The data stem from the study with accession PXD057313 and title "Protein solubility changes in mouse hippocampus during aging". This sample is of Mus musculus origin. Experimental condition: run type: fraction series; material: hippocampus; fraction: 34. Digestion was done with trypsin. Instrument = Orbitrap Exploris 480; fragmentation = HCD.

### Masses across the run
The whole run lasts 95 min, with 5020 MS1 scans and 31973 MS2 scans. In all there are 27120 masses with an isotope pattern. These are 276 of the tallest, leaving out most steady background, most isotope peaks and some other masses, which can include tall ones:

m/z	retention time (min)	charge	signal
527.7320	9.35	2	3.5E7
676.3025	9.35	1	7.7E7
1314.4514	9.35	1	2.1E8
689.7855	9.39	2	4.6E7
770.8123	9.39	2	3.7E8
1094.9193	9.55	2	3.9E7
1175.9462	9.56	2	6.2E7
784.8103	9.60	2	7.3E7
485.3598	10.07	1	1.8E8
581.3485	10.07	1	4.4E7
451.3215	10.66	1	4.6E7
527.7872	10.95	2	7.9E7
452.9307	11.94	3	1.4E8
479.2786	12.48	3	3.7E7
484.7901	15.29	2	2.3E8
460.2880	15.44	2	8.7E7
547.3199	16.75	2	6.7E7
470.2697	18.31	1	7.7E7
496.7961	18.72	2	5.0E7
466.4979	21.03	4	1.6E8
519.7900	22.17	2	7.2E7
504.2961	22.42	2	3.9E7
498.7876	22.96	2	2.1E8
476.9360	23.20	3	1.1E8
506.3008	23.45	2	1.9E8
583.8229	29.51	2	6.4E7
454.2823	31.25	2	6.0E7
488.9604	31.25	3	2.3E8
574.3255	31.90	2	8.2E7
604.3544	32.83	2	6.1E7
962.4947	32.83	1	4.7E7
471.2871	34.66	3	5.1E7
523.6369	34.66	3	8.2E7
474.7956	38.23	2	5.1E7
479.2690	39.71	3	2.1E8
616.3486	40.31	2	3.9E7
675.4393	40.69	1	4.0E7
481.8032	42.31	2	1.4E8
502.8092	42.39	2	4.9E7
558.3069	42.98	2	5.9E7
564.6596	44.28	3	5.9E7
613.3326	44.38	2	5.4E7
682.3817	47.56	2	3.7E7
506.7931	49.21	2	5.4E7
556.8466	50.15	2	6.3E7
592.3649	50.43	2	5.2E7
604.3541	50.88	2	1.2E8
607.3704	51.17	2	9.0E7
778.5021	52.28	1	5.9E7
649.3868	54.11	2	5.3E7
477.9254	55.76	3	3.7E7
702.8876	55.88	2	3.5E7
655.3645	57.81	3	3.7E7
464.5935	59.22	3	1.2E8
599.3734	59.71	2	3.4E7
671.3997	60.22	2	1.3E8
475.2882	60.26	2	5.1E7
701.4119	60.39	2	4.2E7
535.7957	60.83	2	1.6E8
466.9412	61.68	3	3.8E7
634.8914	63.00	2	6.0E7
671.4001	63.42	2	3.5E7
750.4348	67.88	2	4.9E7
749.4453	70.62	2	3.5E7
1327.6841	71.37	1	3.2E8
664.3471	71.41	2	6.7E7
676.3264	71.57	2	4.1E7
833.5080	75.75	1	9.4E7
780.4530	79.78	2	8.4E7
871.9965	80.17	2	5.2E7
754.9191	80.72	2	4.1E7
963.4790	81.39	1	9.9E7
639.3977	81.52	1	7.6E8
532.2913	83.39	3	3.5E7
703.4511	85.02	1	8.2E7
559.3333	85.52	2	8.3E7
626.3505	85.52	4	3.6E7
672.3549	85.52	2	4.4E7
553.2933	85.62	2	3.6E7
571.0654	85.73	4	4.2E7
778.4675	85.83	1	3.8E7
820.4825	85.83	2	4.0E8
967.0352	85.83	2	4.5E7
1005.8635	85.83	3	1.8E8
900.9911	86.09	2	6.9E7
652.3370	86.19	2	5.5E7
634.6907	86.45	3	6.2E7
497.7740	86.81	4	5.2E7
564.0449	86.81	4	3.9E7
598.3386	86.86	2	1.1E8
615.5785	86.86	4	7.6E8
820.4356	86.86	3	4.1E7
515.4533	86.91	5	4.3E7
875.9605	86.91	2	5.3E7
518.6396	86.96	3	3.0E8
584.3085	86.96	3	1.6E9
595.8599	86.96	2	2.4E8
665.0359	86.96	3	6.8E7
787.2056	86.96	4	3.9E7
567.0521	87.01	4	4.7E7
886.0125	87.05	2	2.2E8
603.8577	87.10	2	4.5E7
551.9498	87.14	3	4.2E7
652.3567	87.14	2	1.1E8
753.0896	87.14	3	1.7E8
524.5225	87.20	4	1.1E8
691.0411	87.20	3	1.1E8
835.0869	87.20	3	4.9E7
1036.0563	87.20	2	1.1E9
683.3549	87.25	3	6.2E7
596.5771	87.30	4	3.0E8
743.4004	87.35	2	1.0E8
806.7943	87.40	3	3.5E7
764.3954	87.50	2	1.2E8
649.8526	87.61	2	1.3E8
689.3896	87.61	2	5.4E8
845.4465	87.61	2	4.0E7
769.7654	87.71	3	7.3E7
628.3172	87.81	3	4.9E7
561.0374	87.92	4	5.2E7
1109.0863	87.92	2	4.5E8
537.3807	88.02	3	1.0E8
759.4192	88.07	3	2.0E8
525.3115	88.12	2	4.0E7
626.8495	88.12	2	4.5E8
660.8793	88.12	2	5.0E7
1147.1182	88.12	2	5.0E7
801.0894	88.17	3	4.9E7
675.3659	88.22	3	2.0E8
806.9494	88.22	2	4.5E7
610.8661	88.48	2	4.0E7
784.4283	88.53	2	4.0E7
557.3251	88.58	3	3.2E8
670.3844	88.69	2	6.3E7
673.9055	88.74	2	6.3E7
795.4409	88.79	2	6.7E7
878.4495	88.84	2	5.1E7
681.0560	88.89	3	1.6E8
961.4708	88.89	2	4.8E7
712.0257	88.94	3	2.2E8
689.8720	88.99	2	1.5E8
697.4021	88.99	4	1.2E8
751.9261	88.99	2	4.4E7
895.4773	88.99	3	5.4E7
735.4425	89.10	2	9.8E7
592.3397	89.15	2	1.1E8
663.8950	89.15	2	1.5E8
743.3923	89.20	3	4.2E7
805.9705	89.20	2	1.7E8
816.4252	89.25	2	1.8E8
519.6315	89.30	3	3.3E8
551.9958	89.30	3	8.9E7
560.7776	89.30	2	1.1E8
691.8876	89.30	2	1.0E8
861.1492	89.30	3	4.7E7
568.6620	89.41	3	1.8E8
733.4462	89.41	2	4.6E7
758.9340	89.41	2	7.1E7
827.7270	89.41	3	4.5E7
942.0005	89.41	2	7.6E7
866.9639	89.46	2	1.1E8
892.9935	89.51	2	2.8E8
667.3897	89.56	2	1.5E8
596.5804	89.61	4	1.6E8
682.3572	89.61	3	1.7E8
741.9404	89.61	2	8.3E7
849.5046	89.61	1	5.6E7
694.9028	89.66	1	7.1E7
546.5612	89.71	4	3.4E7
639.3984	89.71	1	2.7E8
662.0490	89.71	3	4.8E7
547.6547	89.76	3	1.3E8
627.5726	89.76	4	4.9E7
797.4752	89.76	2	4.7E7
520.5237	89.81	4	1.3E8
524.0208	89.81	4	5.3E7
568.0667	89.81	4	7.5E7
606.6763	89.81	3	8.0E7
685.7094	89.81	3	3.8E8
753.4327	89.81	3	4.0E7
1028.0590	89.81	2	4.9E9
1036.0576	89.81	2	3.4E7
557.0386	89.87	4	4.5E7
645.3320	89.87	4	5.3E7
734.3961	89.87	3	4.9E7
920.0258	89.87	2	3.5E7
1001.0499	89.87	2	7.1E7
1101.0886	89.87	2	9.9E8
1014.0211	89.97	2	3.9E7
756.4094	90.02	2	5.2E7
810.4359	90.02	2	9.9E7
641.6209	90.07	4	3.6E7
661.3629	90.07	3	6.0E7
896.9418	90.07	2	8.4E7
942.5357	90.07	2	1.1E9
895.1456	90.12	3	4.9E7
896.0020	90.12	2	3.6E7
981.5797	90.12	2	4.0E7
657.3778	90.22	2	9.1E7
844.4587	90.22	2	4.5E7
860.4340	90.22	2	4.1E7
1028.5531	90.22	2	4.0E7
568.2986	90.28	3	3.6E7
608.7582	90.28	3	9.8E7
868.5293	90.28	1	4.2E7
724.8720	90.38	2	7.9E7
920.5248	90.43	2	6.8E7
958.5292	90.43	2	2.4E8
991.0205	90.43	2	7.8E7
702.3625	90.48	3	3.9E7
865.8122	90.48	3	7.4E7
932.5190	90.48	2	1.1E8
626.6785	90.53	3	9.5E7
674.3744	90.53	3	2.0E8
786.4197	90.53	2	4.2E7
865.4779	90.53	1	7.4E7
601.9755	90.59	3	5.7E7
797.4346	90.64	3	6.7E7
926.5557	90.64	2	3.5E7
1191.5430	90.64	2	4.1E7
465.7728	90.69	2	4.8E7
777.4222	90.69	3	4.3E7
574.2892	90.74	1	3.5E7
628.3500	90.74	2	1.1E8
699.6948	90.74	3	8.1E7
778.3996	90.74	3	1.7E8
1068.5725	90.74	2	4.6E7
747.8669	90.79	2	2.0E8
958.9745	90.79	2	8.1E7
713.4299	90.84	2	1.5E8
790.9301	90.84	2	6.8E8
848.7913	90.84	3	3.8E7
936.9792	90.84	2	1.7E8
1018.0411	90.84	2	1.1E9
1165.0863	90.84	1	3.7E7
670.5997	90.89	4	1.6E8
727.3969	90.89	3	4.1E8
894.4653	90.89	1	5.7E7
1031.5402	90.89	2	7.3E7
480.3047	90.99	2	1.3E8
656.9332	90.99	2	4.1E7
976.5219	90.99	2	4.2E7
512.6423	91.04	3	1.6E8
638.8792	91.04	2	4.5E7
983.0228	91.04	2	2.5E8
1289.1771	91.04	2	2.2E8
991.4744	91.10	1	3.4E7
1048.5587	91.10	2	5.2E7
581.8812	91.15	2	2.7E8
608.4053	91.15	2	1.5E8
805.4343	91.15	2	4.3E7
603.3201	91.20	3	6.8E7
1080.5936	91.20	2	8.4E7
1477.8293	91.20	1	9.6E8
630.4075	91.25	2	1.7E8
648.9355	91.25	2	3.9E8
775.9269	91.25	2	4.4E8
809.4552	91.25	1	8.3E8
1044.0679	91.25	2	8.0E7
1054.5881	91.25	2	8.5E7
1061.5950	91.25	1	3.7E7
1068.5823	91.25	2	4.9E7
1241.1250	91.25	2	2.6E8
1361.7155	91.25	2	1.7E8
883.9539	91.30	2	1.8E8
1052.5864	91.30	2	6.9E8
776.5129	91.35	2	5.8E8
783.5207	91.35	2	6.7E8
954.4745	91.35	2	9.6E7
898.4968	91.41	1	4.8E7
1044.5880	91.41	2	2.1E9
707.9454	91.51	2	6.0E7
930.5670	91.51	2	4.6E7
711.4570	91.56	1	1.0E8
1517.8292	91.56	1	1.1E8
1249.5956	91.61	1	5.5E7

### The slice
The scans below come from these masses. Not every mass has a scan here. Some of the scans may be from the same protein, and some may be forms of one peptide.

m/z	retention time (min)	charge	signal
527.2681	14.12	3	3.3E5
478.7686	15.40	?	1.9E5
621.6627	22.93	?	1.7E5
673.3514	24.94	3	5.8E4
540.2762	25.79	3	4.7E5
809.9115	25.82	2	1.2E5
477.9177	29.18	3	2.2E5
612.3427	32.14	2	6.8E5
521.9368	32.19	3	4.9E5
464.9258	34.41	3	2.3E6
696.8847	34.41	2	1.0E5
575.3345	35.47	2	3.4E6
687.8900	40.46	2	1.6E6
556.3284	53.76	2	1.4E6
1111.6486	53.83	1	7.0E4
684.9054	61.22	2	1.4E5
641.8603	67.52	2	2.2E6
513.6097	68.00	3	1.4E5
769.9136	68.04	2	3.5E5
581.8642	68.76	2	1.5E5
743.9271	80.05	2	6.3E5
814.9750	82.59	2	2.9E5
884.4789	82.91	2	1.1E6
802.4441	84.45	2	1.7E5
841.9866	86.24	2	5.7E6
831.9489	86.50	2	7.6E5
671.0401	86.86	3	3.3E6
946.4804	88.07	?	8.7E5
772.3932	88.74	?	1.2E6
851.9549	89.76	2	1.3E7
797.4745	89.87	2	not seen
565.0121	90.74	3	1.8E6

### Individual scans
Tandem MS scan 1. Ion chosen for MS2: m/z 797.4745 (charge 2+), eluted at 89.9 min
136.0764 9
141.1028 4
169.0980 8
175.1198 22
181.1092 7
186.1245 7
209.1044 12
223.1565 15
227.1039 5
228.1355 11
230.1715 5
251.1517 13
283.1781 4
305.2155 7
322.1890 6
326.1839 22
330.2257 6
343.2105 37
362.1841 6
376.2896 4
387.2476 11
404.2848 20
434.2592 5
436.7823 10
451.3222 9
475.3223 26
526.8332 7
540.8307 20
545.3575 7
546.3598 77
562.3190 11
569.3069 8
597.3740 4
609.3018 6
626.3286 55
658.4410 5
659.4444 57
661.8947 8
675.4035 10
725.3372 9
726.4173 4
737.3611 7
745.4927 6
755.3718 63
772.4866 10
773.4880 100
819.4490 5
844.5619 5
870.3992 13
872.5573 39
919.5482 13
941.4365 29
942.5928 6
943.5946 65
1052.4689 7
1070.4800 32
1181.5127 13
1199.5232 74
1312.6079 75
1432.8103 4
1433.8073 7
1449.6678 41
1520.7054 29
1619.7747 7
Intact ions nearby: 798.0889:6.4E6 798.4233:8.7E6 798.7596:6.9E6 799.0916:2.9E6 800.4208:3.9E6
Top candidate: [TMTpro]-EQLPELEK[TMTpro] - very likely
Identified fragments: cleaved tag at 305.2155, b1 at 434.2592, y1 at 451.3222, b2 at 562.3190, b3 at 675.4035, y5 at 919.5482

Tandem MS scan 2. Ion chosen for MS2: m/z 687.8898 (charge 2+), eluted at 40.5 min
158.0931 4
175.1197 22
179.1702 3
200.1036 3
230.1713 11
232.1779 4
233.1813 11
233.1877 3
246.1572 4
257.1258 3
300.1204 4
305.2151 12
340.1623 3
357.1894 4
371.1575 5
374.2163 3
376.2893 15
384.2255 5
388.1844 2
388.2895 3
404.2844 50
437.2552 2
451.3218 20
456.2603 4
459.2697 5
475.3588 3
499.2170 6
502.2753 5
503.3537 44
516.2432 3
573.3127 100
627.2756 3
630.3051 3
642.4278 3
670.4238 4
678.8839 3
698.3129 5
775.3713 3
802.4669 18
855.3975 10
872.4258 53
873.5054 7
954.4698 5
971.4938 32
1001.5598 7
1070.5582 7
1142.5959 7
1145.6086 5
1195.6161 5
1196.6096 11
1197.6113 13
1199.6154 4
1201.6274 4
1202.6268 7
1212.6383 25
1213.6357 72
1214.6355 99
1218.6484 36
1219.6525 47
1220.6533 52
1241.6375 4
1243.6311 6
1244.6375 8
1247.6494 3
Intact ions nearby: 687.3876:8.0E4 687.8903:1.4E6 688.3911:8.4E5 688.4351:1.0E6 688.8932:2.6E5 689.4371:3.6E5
Top candidate: [TMTpro]-VVPSDAQQAR - near certain
Identified fragments: y1-NH3 at 158.0931, y1 at 175.1197, int. AQ at 200.1036, y2 at 246.1572, int. QQ at 257.1258, int. PSD at 300.1204, cleaved tag at 305.2151, y3-NH3 at 357.1894, int. PSDA at 371.1575, y3 at 374.2163, a1 at 376.2893, b1 at 404.2844, a2 at 475.3588, int. PSDAQ at 499.2170, y4 at 502.2753, b2 at 503.3537, y5 at 573.3127, int. PSDAQQ at 627.2756, precursor-H2O^2 at 678.8839, y7 at 775.3713, b5 at 802.4669, y8-NH3 at 855.3975, y8 at 872.4258, b6 at 873.5054, y9-NH3 at 954.4698, y9 at 971.4938, b7 at 1001.5598

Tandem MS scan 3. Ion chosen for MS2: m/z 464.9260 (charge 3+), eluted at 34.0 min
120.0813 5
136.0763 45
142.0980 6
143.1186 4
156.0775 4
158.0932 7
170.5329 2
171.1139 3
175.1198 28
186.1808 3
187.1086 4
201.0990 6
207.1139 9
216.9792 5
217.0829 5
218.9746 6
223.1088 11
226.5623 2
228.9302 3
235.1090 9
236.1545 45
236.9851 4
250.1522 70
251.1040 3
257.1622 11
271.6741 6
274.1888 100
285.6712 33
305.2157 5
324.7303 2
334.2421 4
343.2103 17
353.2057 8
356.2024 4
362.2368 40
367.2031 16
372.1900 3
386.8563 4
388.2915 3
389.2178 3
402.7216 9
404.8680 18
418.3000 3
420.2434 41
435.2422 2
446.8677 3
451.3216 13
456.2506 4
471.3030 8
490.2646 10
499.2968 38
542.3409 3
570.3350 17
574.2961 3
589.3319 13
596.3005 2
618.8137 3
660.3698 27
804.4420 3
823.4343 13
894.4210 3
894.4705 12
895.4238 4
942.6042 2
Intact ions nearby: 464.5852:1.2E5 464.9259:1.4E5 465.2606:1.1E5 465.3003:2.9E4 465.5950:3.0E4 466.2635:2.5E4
Top candidate: [TMTpro]-GHAYAVTDVR - near certain
Identified fragments: imm. Y at 136.0763, int. AV-CO at 143.1186, y1-NH3 at 158.0932, int. AV at 171.1139, y1 at 175.1198, int. AY-CO at 207.1139, int. TD at 217.0829, int. AY at 235.1090, b2^2 at 250.1522, y2-NH3 at 257.1622, y2 at 274.1888, b3^2 at 285.6712, cleaved tag at 305.2157, a1 at 334.2421, b1 at 362.2368, b4^2 at 367.2031, y3-NH3 at 372.1900, y3 at 389.2178, b5^2 at 402.7216, a2 at 471.3030, y4 at 490.2646, b2 at 499.2968, a3 at 542.3409, b3 at 570.3350, y5 at 589.3319, y6 at 660.3698, b5 at 804.4420, y7 at 823.4343, y8 at 894.4705

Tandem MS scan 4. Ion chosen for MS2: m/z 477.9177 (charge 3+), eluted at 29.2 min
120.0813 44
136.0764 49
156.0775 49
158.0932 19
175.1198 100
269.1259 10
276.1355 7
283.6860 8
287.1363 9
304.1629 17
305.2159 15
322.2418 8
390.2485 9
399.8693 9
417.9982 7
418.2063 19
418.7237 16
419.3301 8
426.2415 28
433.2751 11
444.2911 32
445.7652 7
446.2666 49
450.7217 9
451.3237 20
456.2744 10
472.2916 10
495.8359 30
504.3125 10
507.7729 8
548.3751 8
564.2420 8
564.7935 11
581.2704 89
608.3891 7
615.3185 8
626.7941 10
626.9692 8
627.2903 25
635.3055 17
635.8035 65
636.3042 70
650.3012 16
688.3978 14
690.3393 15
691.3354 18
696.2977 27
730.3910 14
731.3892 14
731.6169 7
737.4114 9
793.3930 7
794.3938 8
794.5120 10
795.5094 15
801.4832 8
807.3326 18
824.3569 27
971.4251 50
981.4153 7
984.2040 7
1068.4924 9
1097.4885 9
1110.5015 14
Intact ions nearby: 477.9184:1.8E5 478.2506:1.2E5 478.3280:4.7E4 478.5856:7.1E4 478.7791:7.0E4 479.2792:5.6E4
Top candidate: [TMTpro]-RFQDYNER - near certain
Identified fragments: imm. F at 120.0813, imm. Y at 136.0764, y1-NH3 at 158.0932, y1 at 175.1198, int. FQ at 276.1355, y2-NH3 at 287.1363, y2 at 304.1629, cleaved tag at 305.2159, y3 at 418.2063, b4^2 at 426.2415, b5^2 at 507.7729, y4-NH3 at 564.2420, b6^2 at 564.7935, y4 at 581.2704, b2 at 608.3891, y5 at 696.2977, y6-NH3 at 807.3326, y6 at 824.3569, y7 at 971.4251

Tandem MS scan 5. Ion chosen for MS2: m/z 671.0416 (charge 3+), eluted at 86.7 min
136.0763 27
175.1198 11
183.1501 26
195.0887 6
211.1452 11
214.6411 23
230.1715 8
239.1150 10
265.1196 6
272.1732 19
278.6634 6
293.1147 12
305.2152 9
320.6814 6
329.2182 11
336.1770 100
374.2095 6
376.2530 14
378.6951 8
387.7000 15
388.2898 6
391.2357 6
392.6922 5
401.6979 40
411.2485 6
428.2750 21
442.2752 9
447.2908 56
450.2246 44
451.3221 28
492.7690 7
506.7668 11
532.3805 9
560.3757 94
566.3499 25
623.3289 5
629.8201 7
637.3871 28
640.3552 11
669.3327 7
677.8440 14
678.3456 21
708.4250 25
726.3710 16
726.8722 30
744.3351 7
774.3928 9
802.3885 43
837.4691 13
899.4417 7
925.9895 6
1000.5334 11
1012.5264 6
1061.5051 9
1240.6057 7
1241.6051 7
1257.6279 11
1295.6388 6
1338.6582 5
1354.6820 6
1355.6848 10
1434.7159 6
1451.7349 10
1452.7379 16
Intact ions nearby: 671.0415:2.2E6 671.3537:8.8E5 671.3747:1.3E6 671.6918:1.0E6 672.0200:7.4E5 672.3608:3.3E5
Top candidate: [TMTpro]-AAIPPPVYEEPDRPR - near certain
Identified fragments: imm. Y at 136.0763, y1 at 175.1198, y3^2 at 214.6411, y2 at 272.1732, cleaved tag at 305.2152, y5^2 at 320.6814, b1 at 376.2530, int. PPPV at 391.2357, y3-NH3 at 411.2485, y3 at 428.2750, b2 at 447.2908, a3 at 532.3805, b3 at 560.3757, y5-NH3 at 623.3289, y5 at 640.3552, y11-NH3^2 at 669.3327, y11^2 at 677.8440, y11^2 iso1 at 678.3456, y12^2 at 726.3710, y13-NH3^2 at 774.3928, y8 at 1061.5051, y10-NH3 at 1240.6057, y10-NH3 iso1 at 1241.6051, y10 at 1257.6279, y11 at 1354.6820, y11 iso1 at 1355.6848, y12-NH3 at 1434.7159, y12 at 1451.7349, y12 iso1 at 1452.7379

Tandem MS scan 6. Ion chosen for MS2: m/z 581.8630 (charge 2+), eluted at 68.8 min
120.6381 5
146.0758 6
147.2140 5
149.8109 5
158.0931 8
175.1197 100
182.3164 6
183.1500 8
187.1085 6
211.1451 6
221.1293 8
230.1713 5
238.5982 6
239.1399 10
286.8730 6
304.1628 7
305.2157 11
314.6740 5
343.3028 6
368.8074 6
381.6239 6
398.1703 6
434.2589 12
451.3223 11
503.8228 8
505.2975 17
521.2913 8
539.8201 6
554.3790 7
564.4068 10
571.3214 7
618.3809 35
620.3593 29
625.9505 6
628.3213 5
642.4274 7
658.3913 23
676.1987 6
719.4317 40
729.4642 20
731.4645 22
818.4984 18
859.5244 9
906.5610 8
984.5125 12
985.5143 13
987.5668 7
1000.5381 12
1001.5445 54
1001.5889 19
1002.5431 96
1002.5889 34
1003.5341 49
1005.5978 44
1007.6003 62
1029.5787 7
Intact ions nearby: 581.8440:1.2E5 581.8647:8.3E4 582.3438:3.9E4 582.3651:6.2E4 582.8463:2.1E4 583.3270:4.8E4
Top candidate: [TMTpro]-ESVVVAVR - near certain
Identified fragments: y1-NH3 at 158.0931, y1 at 175.1197, cleaved tag at 305.2157, b1 at 434.2589, b2 at 521.2913, b3 at 620.3593, y6 at 642.4274, b4 at 719.4317, y7 at 729.4642, b5 at 818.4984

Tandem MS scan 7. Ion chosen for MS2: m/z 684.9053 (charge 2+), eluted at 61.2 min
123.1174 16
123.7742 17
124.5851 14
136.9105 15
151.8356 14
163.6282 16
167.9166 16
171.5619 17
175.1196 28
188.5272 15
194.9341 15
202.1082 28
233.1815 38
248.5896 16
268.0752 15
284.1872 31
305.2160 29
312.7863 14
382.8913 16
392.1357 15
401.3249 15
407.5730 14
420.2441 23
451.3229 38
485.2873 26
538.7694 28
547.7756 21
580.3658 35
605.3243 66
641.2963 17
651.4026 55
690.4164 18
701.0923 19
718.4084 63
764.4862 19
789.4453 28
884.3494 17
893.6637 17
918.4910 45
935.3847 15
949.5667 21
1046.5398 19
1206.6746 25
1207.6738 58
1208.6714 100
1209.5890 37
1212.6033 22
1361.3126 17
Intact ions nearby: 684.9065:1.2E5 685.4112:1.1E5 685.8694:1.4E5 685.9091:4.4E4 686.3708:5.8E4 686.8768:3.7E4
Top candidate: [TMTpro]-DNALAEK[TMTpro] - near certain
Identified fragments: cleaved tag at 305.2160, b1 at 420.2441, y1 at 451.3229, y2 at 580.3658, b3 at 605.3243, y3 at 651.4026, a4 at 690.4164, b4 at 718.4084, y4 at 764.4862, b5 at 789.4453, b6 at 918.4910, y6 at 949.5667

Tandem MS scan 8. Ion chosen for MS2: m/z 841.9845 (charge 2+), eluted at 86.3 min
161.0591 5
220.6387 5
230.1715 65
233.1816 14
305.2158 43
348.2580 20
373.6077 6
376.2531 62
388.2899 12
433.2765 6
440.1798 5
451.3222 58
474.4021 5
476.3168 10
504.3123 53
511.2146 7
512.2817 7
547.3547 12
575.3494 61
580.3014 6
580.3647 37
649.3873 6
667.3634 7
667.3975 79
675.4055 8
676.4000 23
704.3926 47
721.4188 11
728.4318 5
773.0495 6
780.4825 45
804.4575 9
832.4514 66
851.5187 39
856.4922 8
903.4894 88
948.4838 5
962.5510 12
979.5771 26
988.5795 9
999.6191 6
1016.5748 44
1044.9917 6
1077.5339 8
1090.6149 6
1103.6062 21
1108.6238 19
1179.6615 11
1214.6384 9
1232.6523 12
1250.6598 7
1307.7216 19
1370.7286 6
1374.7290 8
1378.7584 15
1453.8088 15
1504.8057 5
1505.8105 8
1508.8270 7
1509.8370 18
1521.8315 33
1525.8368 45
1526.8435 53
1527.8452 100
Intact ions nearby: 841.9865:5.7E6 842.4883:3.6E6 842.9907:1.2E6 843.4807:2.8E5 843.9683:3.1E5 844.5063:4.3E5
Top candidate: [TMTpro]-AQAEQALSEK[TMTpro] - near certain
Identified fragments: cleaved tag at 305.2158, a1 at 348.2580, b1 at 376.2531, y1 at 451.3222, a2 at 476.3168, b2 at 504.3123, a3 at 547.3547, b3 at 575.3494, y2 at 580.3647, y3-H2O at 649.3873, y3 at 667.3975, a4 at 676.4000, b4 at 704.3926, y4 at 780.4825, a5 at 804.4575, b5 at 832.4514, y5 at 851.5187, b6 at 903.4894, y6-NH3 at 962.5510, y6 at 979.5771, a7 at 988.5795, b7 at 1016.5748, y7-H2O at 1090.6149, b8 at 1103.6062, y7 at 1108.6238, y8 at 1179.6615, b9-H2O at 1214.6384, b9 at 1232.6523, y9 at 1307.7216

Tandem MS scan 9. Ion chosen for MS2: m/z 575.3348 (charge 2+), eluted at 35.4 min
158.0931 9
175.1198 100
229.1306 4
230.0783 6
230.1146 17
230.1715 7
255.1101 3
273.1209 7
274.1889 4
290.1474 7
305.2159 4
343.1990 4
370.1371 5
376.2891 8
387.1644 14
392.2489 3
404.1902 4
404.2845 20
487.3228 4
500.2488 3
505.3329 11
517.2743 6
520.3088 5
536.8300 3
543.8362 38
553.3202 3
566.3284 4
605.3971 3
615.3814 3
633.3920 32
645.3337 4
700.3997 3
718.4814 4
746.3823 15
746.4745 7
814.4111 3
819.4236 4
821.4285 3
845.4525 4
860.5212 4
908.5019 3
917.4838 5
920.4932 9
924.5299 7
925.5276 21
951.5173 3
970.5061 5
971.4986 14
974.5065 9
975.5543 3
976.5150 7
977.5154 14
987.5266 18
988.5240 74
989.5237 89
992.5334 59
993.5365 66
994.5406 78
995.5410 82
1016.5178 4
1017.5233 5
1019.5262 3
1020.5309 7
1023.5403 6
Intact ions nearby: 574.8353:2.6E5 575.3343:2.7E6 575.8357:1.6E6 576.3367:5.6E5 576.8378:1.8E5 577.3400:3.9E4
Top candidate: [TMTpro]-VTQINDR - near certain
Identified fragments: y1-NH3 at 158.0931, y1 at 175.1198, y2-NH3 at 273.1209, y2 at 290.1474, cleaved tag at 305.2159, int. TQI at 343.1990, a1 at 376.2891, y3-NH3 at 387.1644, y3 at 404.1902, b1 at 404.2845, b2-H2O at 487.3228, y4-NH3 at 500.2488, b2 at 505.3329, y4 at 517.2743, precursor-H2O^2 at 566.3284, a3 at 605.3971, b3-H2O at 615.3814, b3 at 633.3920, y5 at 645.3337, a4 at 718.4814, y6 at 746.3823, b4 at 746.4745, b5 at 860.5212, b6 at 975.5543

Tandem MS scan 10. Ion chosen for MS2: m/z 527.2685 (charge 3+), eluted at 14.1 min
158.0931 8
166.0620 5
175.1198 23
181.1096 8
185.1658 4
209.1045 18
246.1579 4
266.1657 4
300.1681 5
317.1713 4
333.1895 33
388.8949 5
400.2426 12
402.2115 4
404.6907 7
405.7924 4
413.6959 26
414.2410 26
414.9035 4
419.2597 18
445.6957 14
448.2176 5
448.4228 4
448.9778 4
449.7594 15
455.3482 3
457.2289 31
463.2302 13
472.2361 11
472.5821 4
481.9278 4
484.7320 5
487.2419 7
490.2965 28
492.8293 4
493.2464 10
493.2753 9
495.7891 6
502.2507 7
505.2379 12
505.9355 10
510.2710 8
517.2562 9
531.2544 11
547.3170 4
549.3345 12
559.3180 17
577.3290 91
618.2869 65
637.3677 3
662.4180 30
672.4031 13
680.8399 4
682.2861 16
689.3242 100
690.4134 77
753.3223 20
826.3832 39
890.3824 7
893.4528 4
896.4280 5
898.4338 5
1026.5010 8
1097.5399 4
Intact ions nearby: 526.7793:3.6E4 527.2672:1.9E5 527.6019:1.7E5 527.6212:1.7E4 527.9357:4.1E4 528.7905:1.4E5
Top candidate: [TMTpro]-NASIHASM[Oxidation]DSAR - near certain
Identified fragments: y1-NH3 at 158.0931, y1 at 175.1198, int. HA-CO at 181.1096, int. HA at 209.1045, y2 at 246.1579, y3 at 333.1895, y8-CH4SO^2 at 413.6959, b5^2 at 414.2410, b1 at 419.2597, y8^2 at 445.6957, y4 at 448.2176, b6^2 at 449.7594, b2 at 490.2965, b7^2 at 493.2753, precursor-CH4SO^3 at 505.9355, y5-CH4SO at 531.2544, a3 at 549.3345, b3-H2O at 559.3180, b3 at 577.3290, y6-CH4SO at 618.2869, a4 at 662.4180, b4-H2O at 672.4031, y6 at 682.2861, y7-CH4SO at 689.3242, b4 at 690.4134, y7 at 753.3223, y8-CH4SO at 826.3832, y8 at 890.3824, y10-CH4SO at 1026.5010, y11-CH4SO at 1097.5399

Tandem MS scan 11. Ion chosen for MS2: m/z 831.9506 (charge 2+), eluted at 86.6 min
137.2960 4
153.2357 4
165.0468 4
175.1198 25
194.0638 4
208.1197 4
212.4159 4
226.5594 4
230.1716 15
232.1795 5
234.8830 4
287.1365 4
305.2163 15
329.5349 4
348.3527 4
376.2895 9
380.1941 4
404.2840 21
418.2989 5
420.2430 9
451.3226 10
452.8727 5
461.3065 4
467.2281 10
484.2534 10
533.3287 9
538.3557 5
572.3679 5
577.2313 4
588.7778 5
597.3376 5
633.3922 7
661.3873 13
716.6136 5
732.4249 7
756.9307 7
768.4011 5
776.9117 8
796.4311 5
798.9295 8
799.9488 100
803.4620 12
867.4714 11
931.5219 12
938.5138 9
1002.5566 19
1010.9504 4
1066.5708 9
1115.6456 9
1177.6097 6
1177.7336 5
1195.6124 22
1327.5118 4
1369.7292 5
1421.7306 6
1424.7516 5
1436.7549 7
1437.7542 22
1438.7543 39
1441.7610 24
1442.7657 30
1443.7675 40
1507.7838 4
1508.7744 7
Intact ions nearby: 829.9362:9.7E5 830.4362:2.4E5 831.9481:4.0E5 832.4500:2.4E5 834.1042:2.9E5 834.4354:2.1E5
Top candidate: [TMTpro]-VEQAAQAIPM[Oxidation]ER - near certain
Identified fragments: y1 at 175.1198, y2-NH3 at 287.1365, cleaved tag at 305.2163, a1 at 376.2895, b1 at 404.2840, y4-CH4SO at 484.2534, b2 at 533.3287, y5-CH4SO at 597.3376, a3 at 633.3922, b3 at 661.3873, b4 at 732.4249, y7-CH4SO at 796.4311, precursor-CH4SO^2 at 799.9488, b5 at 803.4620, y8-CH4SO at 867.4714, b6 at 931.5219, y9-CH4SO at 938.5138, b7 at 1002.5566, y10-CH4SO at 1066.5708, b8 at 1115.6456, y11-CH4SO at 1195.6124

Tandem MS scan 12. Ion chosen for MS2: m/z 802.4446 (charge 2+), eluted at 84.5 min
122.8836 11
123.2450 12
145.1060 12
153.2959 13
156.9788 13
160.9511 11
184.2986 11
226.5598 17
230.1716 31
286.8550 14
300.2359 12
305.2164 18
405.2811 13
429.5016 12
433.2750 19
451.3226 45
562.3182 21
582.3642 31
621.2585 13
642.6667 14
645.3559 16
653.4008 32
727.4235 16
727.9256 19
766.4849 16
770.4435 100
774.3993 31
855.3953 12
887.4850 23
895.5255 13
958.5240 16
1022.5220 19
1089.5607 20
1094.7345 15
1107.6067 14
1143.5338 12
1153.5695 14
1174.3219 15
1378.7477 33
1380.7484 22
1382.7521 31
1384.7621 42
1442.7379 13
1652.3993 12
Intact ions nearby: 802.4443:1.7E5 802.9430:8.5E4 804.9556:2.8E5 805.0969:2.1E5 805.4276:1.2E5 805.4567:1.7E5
Top candidate: [TMTpro]-QEM[Oxidation]ELAMK[TMTpro] - near certain
Identified fragments: cleaved tag at 305.2164, a1 at 405.2811, b1 at 433.2750, y1 at 451.3226, b2 at 562.3182, y2 at 582.3642, b3-CH4SO at 645.3559, y3 at 653.4008, y4 at 766.4849, precursor-CH4SO^2 at 770.4435, b4-CH4SO at 774.3993, b5-CH4SO at 887.4850, y5 at 895.5255, b6-CH4SO at 958.5240, b6 at 1022.5220, b7-CH4SO at 1089.5607, y7-CH4SO at 1107.6067, b7 at 1153.5695

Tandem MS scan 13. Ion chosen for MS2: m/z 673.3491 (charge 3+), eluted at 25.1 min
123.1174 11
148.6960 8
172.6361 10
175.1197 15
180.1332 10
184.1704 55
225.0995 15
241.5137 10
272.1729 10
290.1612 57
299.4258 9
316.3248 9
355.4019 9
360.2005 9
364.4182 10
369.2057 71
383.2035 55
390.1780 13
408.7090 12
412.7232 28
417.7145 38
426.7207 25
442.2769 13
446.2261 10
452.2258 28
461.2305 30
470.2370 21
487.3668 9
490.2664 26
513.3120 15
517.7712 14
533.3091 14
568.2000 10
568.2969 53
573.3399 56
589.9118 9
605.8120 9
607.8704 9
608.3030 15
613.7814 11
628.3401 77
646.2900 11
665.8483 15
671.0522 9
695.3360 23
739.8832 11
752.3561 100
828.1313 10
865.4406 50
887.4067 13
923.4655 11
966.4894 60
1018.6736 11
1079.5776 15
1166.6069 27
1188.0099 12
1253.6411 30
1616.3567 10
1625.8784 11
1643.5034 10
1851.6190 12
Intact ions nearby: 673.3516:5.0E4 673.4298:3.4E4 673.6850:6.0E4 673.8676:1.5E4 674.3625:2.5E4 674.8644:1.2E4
Top candidate: [TMTpro]-HADHSSLTLGSGSSTTR - near certain
Identified fragments: y1 at 175.1197, int. HS at 225.0995, b4^2 at 383.2035, b5-H2O^2 at 417.7145, b5^2 at 426.7207, b1 at 442.2769, b6-H2O^2 at 461.2305, b6^2 at 470.2370, b2 at 513.3120, b7-H2O^2 at 517.7712, b8-H2O^2 at 568.2969, y6 at 608.3030, b3 at 628.3401, y7 at 695.3360, y8 at 752.3561, y9 at 865.4406, y10 at 966.4894, y11 at 1079.5776, y12 at 1166.6069, y13 at 1253.6411

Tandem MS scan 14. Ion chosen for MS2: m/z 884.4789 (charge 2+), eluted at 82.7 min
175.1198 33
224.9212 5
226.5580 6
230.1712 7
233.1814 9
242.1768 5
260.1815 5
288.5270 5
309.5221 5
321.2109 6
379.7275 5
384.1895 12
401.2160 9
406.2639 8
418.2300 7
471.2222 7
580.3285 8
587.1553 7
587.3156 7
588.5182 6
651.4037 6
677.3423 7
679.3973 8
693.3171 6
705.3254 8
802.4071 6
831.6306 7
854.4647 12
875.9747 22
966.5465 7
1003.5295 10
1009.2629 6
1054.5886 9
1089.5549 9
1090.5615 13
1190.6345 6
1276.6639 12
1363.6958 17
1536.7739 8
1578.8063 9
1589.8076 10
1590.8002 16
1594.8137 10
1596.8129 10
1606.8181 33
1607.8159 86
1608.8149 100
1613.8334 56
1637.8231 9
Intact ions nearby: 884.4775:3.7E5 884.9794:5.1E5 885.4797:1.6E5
Top candidate: [TMTpro]-TSSVSSISQVSPER - near certain
Identified fragments: y1 at 175.1198, y3-NH3 at 384.1895, y3 at 401.2160, b1 at 406.2639, y4-NH3 at 471.2222, b3 at 580.3285, y5 at 587.3156, a4 at 651.4037, b4 at 679.3973, y7 at 802.4071, b7 at 966.5465, y10 at 1089.5549, y10 iso1 at 1090.5615

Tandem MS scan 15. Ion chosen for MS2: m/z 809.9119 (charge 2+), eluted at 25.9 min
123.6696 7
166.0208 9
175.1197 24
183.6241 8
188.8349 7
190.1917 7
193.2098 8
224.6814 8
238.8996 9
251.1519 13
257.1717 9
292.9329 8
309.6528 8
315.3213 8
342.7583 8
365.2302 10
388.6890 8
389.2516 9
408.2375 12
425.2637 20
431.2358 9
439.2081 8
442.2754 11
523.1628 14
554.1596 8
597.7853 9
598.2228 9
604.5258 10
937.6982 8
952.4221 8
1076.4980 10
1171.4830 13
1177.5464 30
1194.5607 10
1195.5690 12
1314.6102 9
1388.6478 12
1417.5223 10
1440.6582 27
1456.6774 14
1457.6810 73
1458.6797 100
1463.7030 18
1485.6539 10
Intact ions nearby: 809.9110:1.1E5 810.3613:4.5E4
Top candidate: [TMTpro]-HTNYNMEHIR - very likely
Identified fragments: y1 at 175.1197, y3-NH3 at 408.2375, y3 at 425.2637, b1 at 442.2754, b7^2 at 597.7853, y8 at 1076.4980, y9 at 1177.5464, b7 at 1194.5607, b7 iso1 at 1195.5690

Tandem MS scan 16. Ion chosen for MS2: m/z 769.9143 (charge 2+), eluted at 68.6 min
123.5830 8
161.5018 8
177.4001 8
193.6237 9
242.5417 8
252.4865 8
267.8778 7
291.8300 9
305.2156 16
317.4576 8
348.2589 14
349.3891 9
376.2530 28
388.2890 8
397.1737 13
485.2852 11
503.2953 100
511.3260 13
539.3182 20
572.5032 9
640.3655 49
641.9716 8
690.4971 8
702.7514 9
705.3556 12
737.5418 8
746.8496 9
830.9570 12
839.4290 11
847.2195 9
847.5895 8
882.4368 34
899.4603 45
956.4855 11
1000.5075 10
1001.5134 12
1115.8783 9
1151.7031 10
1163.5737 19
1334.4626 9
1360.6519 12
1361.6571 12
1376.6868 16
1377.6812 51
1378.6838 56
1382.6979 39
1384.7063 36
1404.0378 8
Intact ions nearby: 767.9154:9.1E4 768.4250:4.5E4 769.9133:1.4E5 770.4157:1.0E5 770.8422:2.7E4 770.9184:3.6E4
Top candidate: [TMTpro]-AYTPPSDLQSR - near certain
Identified fragments: cleaved tag at 305.2156, a1 at 348.2589, b1 at 376.2530, int. PPSD at 397.1737, y4-H2O at 485.2852, y4 at 503.2953, a2 at 511.3260, b2 at 539.3182, b3 at 640.3655, y6 at 705.3556, y8-NH3 at 882.4368, y8 at 899.4603, y9 at 1000.5075, y9 iso1 at 1001.5134, y10 at 1163.5737

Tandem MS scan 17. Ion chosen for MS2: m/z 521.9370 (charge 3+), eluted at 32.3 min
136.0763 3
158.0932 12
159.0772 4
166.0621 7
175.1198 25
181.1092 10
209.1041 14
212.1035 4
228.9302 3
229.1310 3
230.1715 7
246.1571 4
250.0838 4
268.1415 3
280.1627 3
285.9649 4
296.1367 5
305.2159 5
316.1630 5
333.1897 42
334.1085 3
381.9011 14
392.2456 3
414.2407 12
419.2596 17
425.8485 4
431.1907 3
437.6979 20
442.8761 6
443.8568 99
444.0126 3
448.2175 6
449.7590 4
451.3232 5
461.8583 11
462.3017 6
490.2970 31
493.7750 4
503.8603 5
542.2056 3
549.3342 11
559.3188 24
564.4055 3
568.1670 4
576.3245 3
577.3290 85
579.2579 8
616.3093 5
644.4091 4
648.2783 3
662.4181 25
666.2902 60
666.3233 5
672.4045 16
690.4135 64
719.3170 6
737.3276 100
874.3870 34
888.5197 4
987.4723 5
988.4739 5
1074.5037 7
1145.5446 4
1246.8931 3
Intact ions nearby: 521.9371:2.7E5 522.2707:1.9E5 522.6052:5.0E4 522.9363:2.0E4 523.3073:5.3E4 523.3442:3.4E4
Against scan 10, the neutral mass is about 15.99 Da lighter. Shared peaks include scan 10's b3, b4, b5^2, b6^2, y1, y2, y3 and y4. Shifted by that mass, divided by the ion's charge: that scan's y6 to 666.2902, y7 to 737.3276, y8 to 874.3870, y8^2 to 437.6979.
Top candidate: [TMTpro]-NASIHASMDSAR - near certain
Identified fragments: y1-NH3 at 158.0932, int. AS at 159.0772, y1 at 175.1198, int. HA-CO at 181.1092, int. HA at 209.1041, y2-NH3 at 229.1310, y2 at 246.1571, int. HAS at 296.1367, cleaved tag at 305.2159, y3-NH3 at 316.1630, y3 at 333.1897, int. SMD at 334.1085, b5^2 at 414.2407, b1 at 419.2596, y4-NH3 at 431.1907, y8^2 at 437.6979, y4 at 448.2175, b6^2 at 449.7590, a2 at 462.3017, b2 at 490.2970, a3 at 549.3342, b3-H2O at 559.3188, b3 at 577.3290, y5 at 579.2579, b9^2 at 616.3093, y6-H2O at 648.2783, a4 at 662.4181, y6 at 666.2902, b4-H2O at 672.4045, b4 at 690.4135, y7-H2O at 719.3170, y7 at 737.3276, y8 at 874.3870, y9 at 987.4723, y9 iso1 at 988.4739, y10 at 1074.5037, y11 at 1145.5446

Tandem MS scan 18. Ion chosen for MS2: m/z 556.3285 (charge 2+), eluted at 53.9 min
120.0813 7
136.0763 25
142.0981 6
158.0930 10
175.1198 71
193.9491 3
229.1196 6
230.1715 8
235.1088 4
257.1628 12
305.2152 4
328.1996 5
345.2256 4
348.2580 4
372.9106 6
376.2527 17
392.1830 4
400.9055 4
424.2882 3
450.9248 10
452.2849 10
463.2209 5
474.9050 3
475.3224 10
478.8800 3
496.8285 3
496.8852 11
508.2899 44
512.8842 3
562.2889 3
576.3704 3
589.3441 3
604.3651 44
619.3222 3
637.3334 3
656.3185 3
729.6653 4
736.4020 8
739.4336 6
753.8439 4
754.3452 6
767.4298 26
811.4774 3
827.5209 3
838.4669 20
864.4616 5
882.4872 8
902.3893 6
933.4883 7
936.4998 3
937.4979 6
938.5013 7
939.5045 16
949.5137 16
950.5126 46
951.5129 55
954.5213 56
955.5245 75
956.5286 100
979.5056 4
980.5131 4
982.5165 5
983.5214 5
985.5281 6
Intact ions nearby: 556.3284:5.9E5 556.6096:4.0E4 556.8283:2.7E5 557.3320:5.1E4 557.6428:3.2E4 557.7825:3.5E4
Top candidate: [TMTpro]-AVEYAVR - near certain
Identified fragments: imm. Y at 136.0763, y1-NH3 at 158.0930, y1 at 175.1198, y2-NH3 at 257.1628, cleaved tag at 305.2152, y3-NH3 at 328.1996, y3 at 345.2256, a1 at 348.2580, b1 at 376.2527, int. VEY at 392.1830, int. VEYA at 463.2209, b2 at 475.3224, y4 at 508.2899, a3 at 576.3704, b3 at 604.3651, y5-H2O at 619.3222, y5 at 637.3334, y6 at 736.4020, a4 at 739.4336, b4 at 767.4298, b5 at 838.4669

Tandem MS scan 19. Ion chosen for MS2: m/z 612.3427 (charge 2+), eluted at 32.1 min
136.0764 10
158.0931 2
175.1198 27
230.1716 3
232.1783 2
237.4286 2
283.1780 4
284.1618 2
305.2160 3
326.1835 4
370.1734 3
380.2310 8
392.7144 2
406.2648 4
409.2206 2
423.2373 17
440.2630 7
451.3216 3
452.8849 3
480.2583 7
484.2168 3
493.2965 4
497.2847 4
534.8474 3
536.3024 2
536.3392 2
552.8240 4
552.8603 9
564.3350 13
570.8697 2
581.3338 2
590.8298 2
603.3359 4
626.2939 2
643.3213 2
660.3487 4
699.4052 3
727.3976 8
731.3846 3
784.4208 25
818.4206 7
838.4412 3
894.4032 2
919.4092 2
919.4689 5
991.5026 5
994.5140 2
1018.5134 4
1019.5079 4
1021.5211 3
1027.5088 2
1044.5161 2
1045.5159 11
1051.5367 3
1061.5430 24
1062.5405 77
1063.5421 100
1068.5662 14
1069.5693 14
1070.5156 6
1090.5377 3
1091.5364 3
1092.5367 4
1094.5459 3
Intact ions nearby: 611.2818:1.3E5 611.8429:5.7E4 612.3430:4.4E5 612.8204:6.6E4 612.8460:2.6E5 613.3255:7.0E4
Top candidate: [TMTpro]-TSAYGPPAR - near certain
Identified fragments: imm. Y at 136.0764, y1-NH3 at 158.0931, y1 at 175.1198, cleaved tag at 305.2160, y3-NH3 at 326.1835, b1 at 406.2648, y4-NH3 at 423.2373, y4 at 440.2630, y5-NH3 at 480.2583, b2 at 493.2965, y5 at 497.2847, a3 at 536.3392, b3 at 564.3350, precursor-H2O^2 at 603.3359, y6-NH3 at 643.3213, y6 at 660.3487, a4 at 699.4052, b4 at 727.3976, y7 at 731.3846, b5 at 784.4208, y8 at 818.4206

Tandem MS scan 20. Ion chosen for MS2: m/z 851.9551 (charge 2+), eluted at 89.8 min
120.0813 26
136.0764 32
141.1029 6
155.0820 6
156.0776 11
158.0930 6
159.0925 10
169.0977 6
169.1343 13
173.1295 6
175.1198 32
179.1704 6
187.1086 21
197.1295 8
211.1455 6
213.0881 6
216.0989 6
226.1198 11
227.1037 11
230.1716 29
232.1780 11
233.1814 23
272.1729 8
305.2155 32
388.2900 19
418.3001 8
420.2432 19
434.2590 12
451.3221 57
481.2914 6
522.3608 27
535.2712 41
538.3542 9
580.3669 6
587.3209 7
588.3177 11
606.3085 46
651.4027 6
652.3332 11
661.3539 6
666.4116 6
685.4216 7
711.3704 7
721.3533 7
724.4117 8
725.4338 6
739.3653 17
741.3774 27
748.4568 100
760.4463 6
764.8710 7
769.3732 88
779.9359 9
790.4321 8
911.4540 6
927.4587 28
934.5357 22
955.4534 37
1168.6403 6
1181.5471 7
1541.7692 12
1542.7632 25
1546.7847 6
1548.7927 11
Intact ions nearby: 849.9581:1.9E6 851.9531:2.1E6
Top candidate: [TMTpro]-DDAYWPEAK[TMTpro] - near certain
Identified fragments: imm. Y at 136.0764, imm. W at 159.0925, int. PE at 227.1037, cleaved tag at 305.2155, b1 at 420.2432, y1 at 451.3221, y2 at 522.3608, b2 at 535.2712, b3 at 606.3085, y3 at 651.4027, a4 at 741.3774, y4 at 748.4568, b4 at 769.3732, a5 at 927.4587, y5 at 934.5357, b5 at 955.4534, y7 at 1168.6403, b7 at 1181.5471

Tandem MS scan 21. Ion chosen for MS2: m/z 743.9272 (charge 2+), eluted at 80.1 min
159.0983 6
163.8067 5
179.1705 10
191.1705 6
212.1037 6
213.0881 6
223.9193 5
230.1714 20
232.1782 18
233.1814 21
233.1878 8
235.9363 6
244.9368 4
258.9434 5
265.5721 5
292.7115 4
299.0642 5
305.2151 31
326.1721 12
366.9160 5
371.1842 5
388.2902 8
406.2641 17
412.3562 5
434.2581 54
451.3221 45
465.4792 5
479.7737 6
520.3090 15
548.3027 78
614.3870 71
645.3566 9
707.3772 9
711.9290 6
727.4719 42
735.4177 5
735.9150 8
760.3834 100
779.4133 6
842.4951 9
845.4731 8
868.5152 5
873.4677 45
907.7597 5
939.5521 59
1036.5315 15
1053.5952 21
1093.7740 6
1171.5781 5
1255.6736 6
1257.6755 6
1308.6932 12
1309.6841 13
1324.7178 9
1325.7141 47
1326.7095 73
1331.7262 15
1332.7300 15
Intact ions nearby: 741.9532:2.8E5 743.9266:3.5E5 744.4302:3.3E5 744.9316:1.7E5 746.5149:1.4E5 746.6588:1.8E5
Top candidate: [TMTpro]-ENPDIYK[TMTpro] - near certain
Identified fragments: int. NP at 212.1037, int. PD at 213.0881, cleaved tag at 305.2151, int. PDI at 326.1721, a1 at 406.2641, b1 at 434.2581, y1 at 451.3221, a2 at 520.3090, b2 at 548.3027, y2 at 614.3870, b3 at 645.3566, y3 at 727.4719, precursor-NH3^2 at 735.4177, precursor-NH3^2 iso1 at 735.9150, b4 at 760.3834, y4 at 842.4951, a5 at 845.4731, b5 at 873.4677, y5 at 939.5521, b6 at 1036.5315, y6 at 1053.5952

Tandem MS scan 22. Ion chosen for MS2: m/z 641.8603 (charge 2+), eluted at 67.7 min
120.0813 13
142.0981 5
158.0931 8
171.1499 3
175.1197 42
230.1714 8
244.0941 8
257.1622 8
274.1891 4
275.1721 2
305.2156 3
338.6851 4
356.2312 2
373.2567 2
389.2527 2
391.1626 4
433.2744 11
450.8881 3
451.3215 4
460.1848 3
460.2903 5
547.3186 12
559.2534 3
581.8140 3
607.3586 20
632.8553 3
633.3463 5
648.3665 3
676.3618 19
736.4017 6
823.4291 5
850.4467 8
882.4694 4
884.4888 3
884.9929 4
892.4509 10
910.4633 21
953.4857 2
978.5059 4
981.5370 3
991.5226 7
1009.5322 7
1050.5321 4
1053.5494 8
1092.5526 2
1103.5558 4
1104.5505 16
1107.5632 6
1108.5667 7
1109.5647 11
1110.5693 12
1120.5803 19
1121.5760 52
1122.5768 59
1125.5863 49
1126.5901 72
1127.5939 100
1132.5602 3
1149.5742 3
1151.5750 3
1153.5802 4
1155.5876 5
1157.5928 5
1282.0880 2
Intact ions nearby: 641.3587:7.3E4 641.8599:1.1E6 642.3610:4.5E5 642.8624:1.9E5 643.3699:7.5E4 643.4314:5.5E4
Top candidate: [TMTpro]-QNEFSVVR - near certain
Identified fragments: imm. F at 120.0813, y1-NH3 at 158.0931, y1 at 175.1197, y2-NH3 at 257.1622, y2 at 274.1891, cleaved tag at 305.2156, y3-NH3 at 356.2312, y3 at 373.2567, int. NEF at 391.1626, b1 at 433.2744, y4 at 460.2903, b2 at 547.3186, y5 at 607.3586, precursor-H2O^2 at 632.8553, precursor-NH3^2 at 633.3463, a3 at 648.3665, b3 at 676.3618, y6 at 736.4017, b4 at 823.4291, y7 at 850.4467, a5 at 882.4694, b5-H2O at 892.4509, b5 at 910.4633, a6 at 981.5370, b6-H2O at 991.5226, b6 at 1009.5322

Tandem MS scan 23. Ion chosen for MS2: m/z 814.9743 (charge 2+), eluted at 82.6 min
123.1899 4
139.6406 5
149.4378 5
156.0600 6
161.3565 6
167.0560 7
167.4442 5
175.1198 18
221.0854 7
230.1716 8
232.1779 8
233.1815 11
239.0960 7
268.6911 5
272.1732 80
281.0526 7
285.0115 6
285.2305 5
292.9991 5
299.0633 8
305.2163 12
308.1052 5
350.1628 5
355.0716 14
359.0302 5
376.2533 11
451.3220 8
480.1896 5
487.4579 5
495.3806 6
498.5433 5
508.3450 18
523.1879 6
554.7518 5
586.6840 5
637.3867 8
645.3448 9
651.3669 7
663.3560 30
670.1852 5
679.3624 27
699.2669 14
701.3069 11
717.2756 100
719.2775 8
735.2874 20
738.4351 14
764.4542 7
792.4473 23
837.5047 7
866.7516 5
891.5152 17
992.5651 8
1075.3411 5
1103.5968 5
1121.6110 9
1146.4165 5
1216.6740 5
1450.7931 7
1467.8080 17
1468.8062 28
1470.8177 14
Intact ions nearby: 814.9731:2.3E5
Top candidate: [TMTpro]-ASSEIVTEGK[TMTpro] - near certain
Identified fragments: cleaved tag at 305.2163, b1 at 376.2533, y1 at 451.3220, y2 at 508.3450, y3 at 637.3867, a4 at 651.3669, b4 at 679.3624, y4 at 738.4351, a5 at 764.4542, b5 at 792.4473, y5 at 837.5047, b6 at 891.5152, b7 at 992.5651, b8-H2O at 1103.5968, b8 at 1121.6110

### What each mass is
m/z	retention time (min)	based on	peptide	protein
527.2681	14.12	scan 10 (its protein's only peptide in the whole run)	[TMTpro]-NASIHASM[Oxidation]DSAR	Plppr4 (rests on one peptide)
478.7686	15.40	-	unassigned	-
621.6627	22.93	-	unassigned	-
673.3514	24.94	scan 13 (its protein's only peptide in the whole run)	[TMTpro]-HADHSSLTLGSGSSTTR	Huwe1 (rests on one peptide)
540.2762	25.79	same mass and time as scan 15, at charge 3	[TMTpro]-HTNYNMEHIR	Actn1
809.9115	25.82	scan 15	[TMTpro]-HTNYNMEHIR	Actn1
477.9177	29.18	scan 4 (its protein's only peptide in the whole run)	[TMTpro]-RFQDYNER	Cul9 (rests on one peptide)
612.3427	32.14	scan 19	[TMTpro]-TSAYGPPAR	Wbp11
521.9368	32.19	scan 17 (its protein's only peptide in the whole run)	[TMTpro]-NASIHASMDSAR	Plppr4 (rests on one peptide)
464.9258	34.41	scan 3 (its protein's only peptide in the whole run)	[TMTpro]-GHAYAVTDVR	Capn5 (rests on one peptide)
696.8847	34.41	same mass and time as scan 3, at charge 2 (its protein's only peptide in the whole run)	[TMTpro]-GHAYAVTDVR	Capn5 (rests on one peptide)
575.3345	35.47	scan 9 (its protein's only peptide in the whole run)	[TMTpro]-VTQINDR	Wipf3 (rests on one peptide)
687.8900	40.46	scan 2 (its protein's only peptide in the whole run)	[TMTpro]-VVPSDAQQAR	Grm5 (rests on one peptide)
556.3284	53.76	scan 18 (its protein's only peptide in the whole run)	[TMTpro]-AVEYAVR	Gpt2 (rests on one peptide)
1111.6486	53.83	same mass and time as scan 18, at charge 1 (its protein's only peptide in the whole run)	[TMTpro]-AVEYAVR	Gpt2 (rests on one peptide)
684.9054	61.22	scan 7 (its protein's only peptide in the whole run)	[TMTpro]-DNALAEK[TMTpro]	Pibf1 (rests on one peptide)
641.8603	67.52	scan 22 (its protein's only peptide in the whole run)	[TMTpro]-QNEFSVVR	Snx6 (rests on one peptide)
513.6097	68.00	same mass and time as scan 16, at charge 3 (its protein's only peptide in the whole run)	[TMTpro]-AYTPPSDLQSR	Mrpl50 (rests on one peptide)
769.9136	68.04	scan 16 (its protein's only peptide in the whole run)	[TMTpro]-AYTPPSDLQSR	Mrpl50 (rests on one peptide)
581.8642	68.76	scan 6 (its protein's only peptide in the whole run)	[TMTpro]-ESVVVAVR	Daglb (rests on one peptide)
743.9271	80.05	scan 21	[TMTpro]-ENPDIYK[TMTpro]	Wbp11
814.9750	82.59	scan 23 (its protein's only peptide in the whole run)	[TMTpro]-ASSEIVTEGK[TMTpro]	Senp7 (rests on one peptide)
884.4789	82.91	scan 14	[TMTpro]-TSSVSSISQVSPER	Pi4ka
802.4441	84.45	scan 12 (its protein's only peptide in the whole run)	[TMTpro]-QEM[Oxidation]ELAMK[TMTpro]	Rufy3 (rests on one peptide)
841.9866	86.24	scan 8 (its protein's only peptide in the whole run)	[TMTpro]-AQAEQALSEK[TMTpro]	Mia2 (rests on one peptide)
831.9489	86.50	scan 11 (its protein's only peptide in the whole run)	[TMTpro]-VEQAAQAIPM[Oxidation]ER	Aplp1 (rests on one peptide)
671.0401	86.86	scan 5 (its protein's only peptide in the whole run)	[TMTpro]-AAIPPPVYEEPDRPR	Rbm17 (rests on one peptide)
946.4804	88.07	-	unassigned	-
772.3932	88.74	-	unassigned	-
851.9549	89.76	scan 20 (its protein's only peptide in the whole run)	[TMTpro]-DDAYWPEAK[TMTpro]	Safb (rests on one peptide)
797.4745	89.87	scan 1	[TMTpro]-EQLPELEK[TMTpro]	Rapgef4
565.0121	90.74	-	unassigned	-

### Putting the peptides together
- Scans 19 and 21: 2 peptides of WW domain-binding protein 11 (Wbp11, Q923D5). These scans cover residues 99-105 and 170-178 of its 641 residues.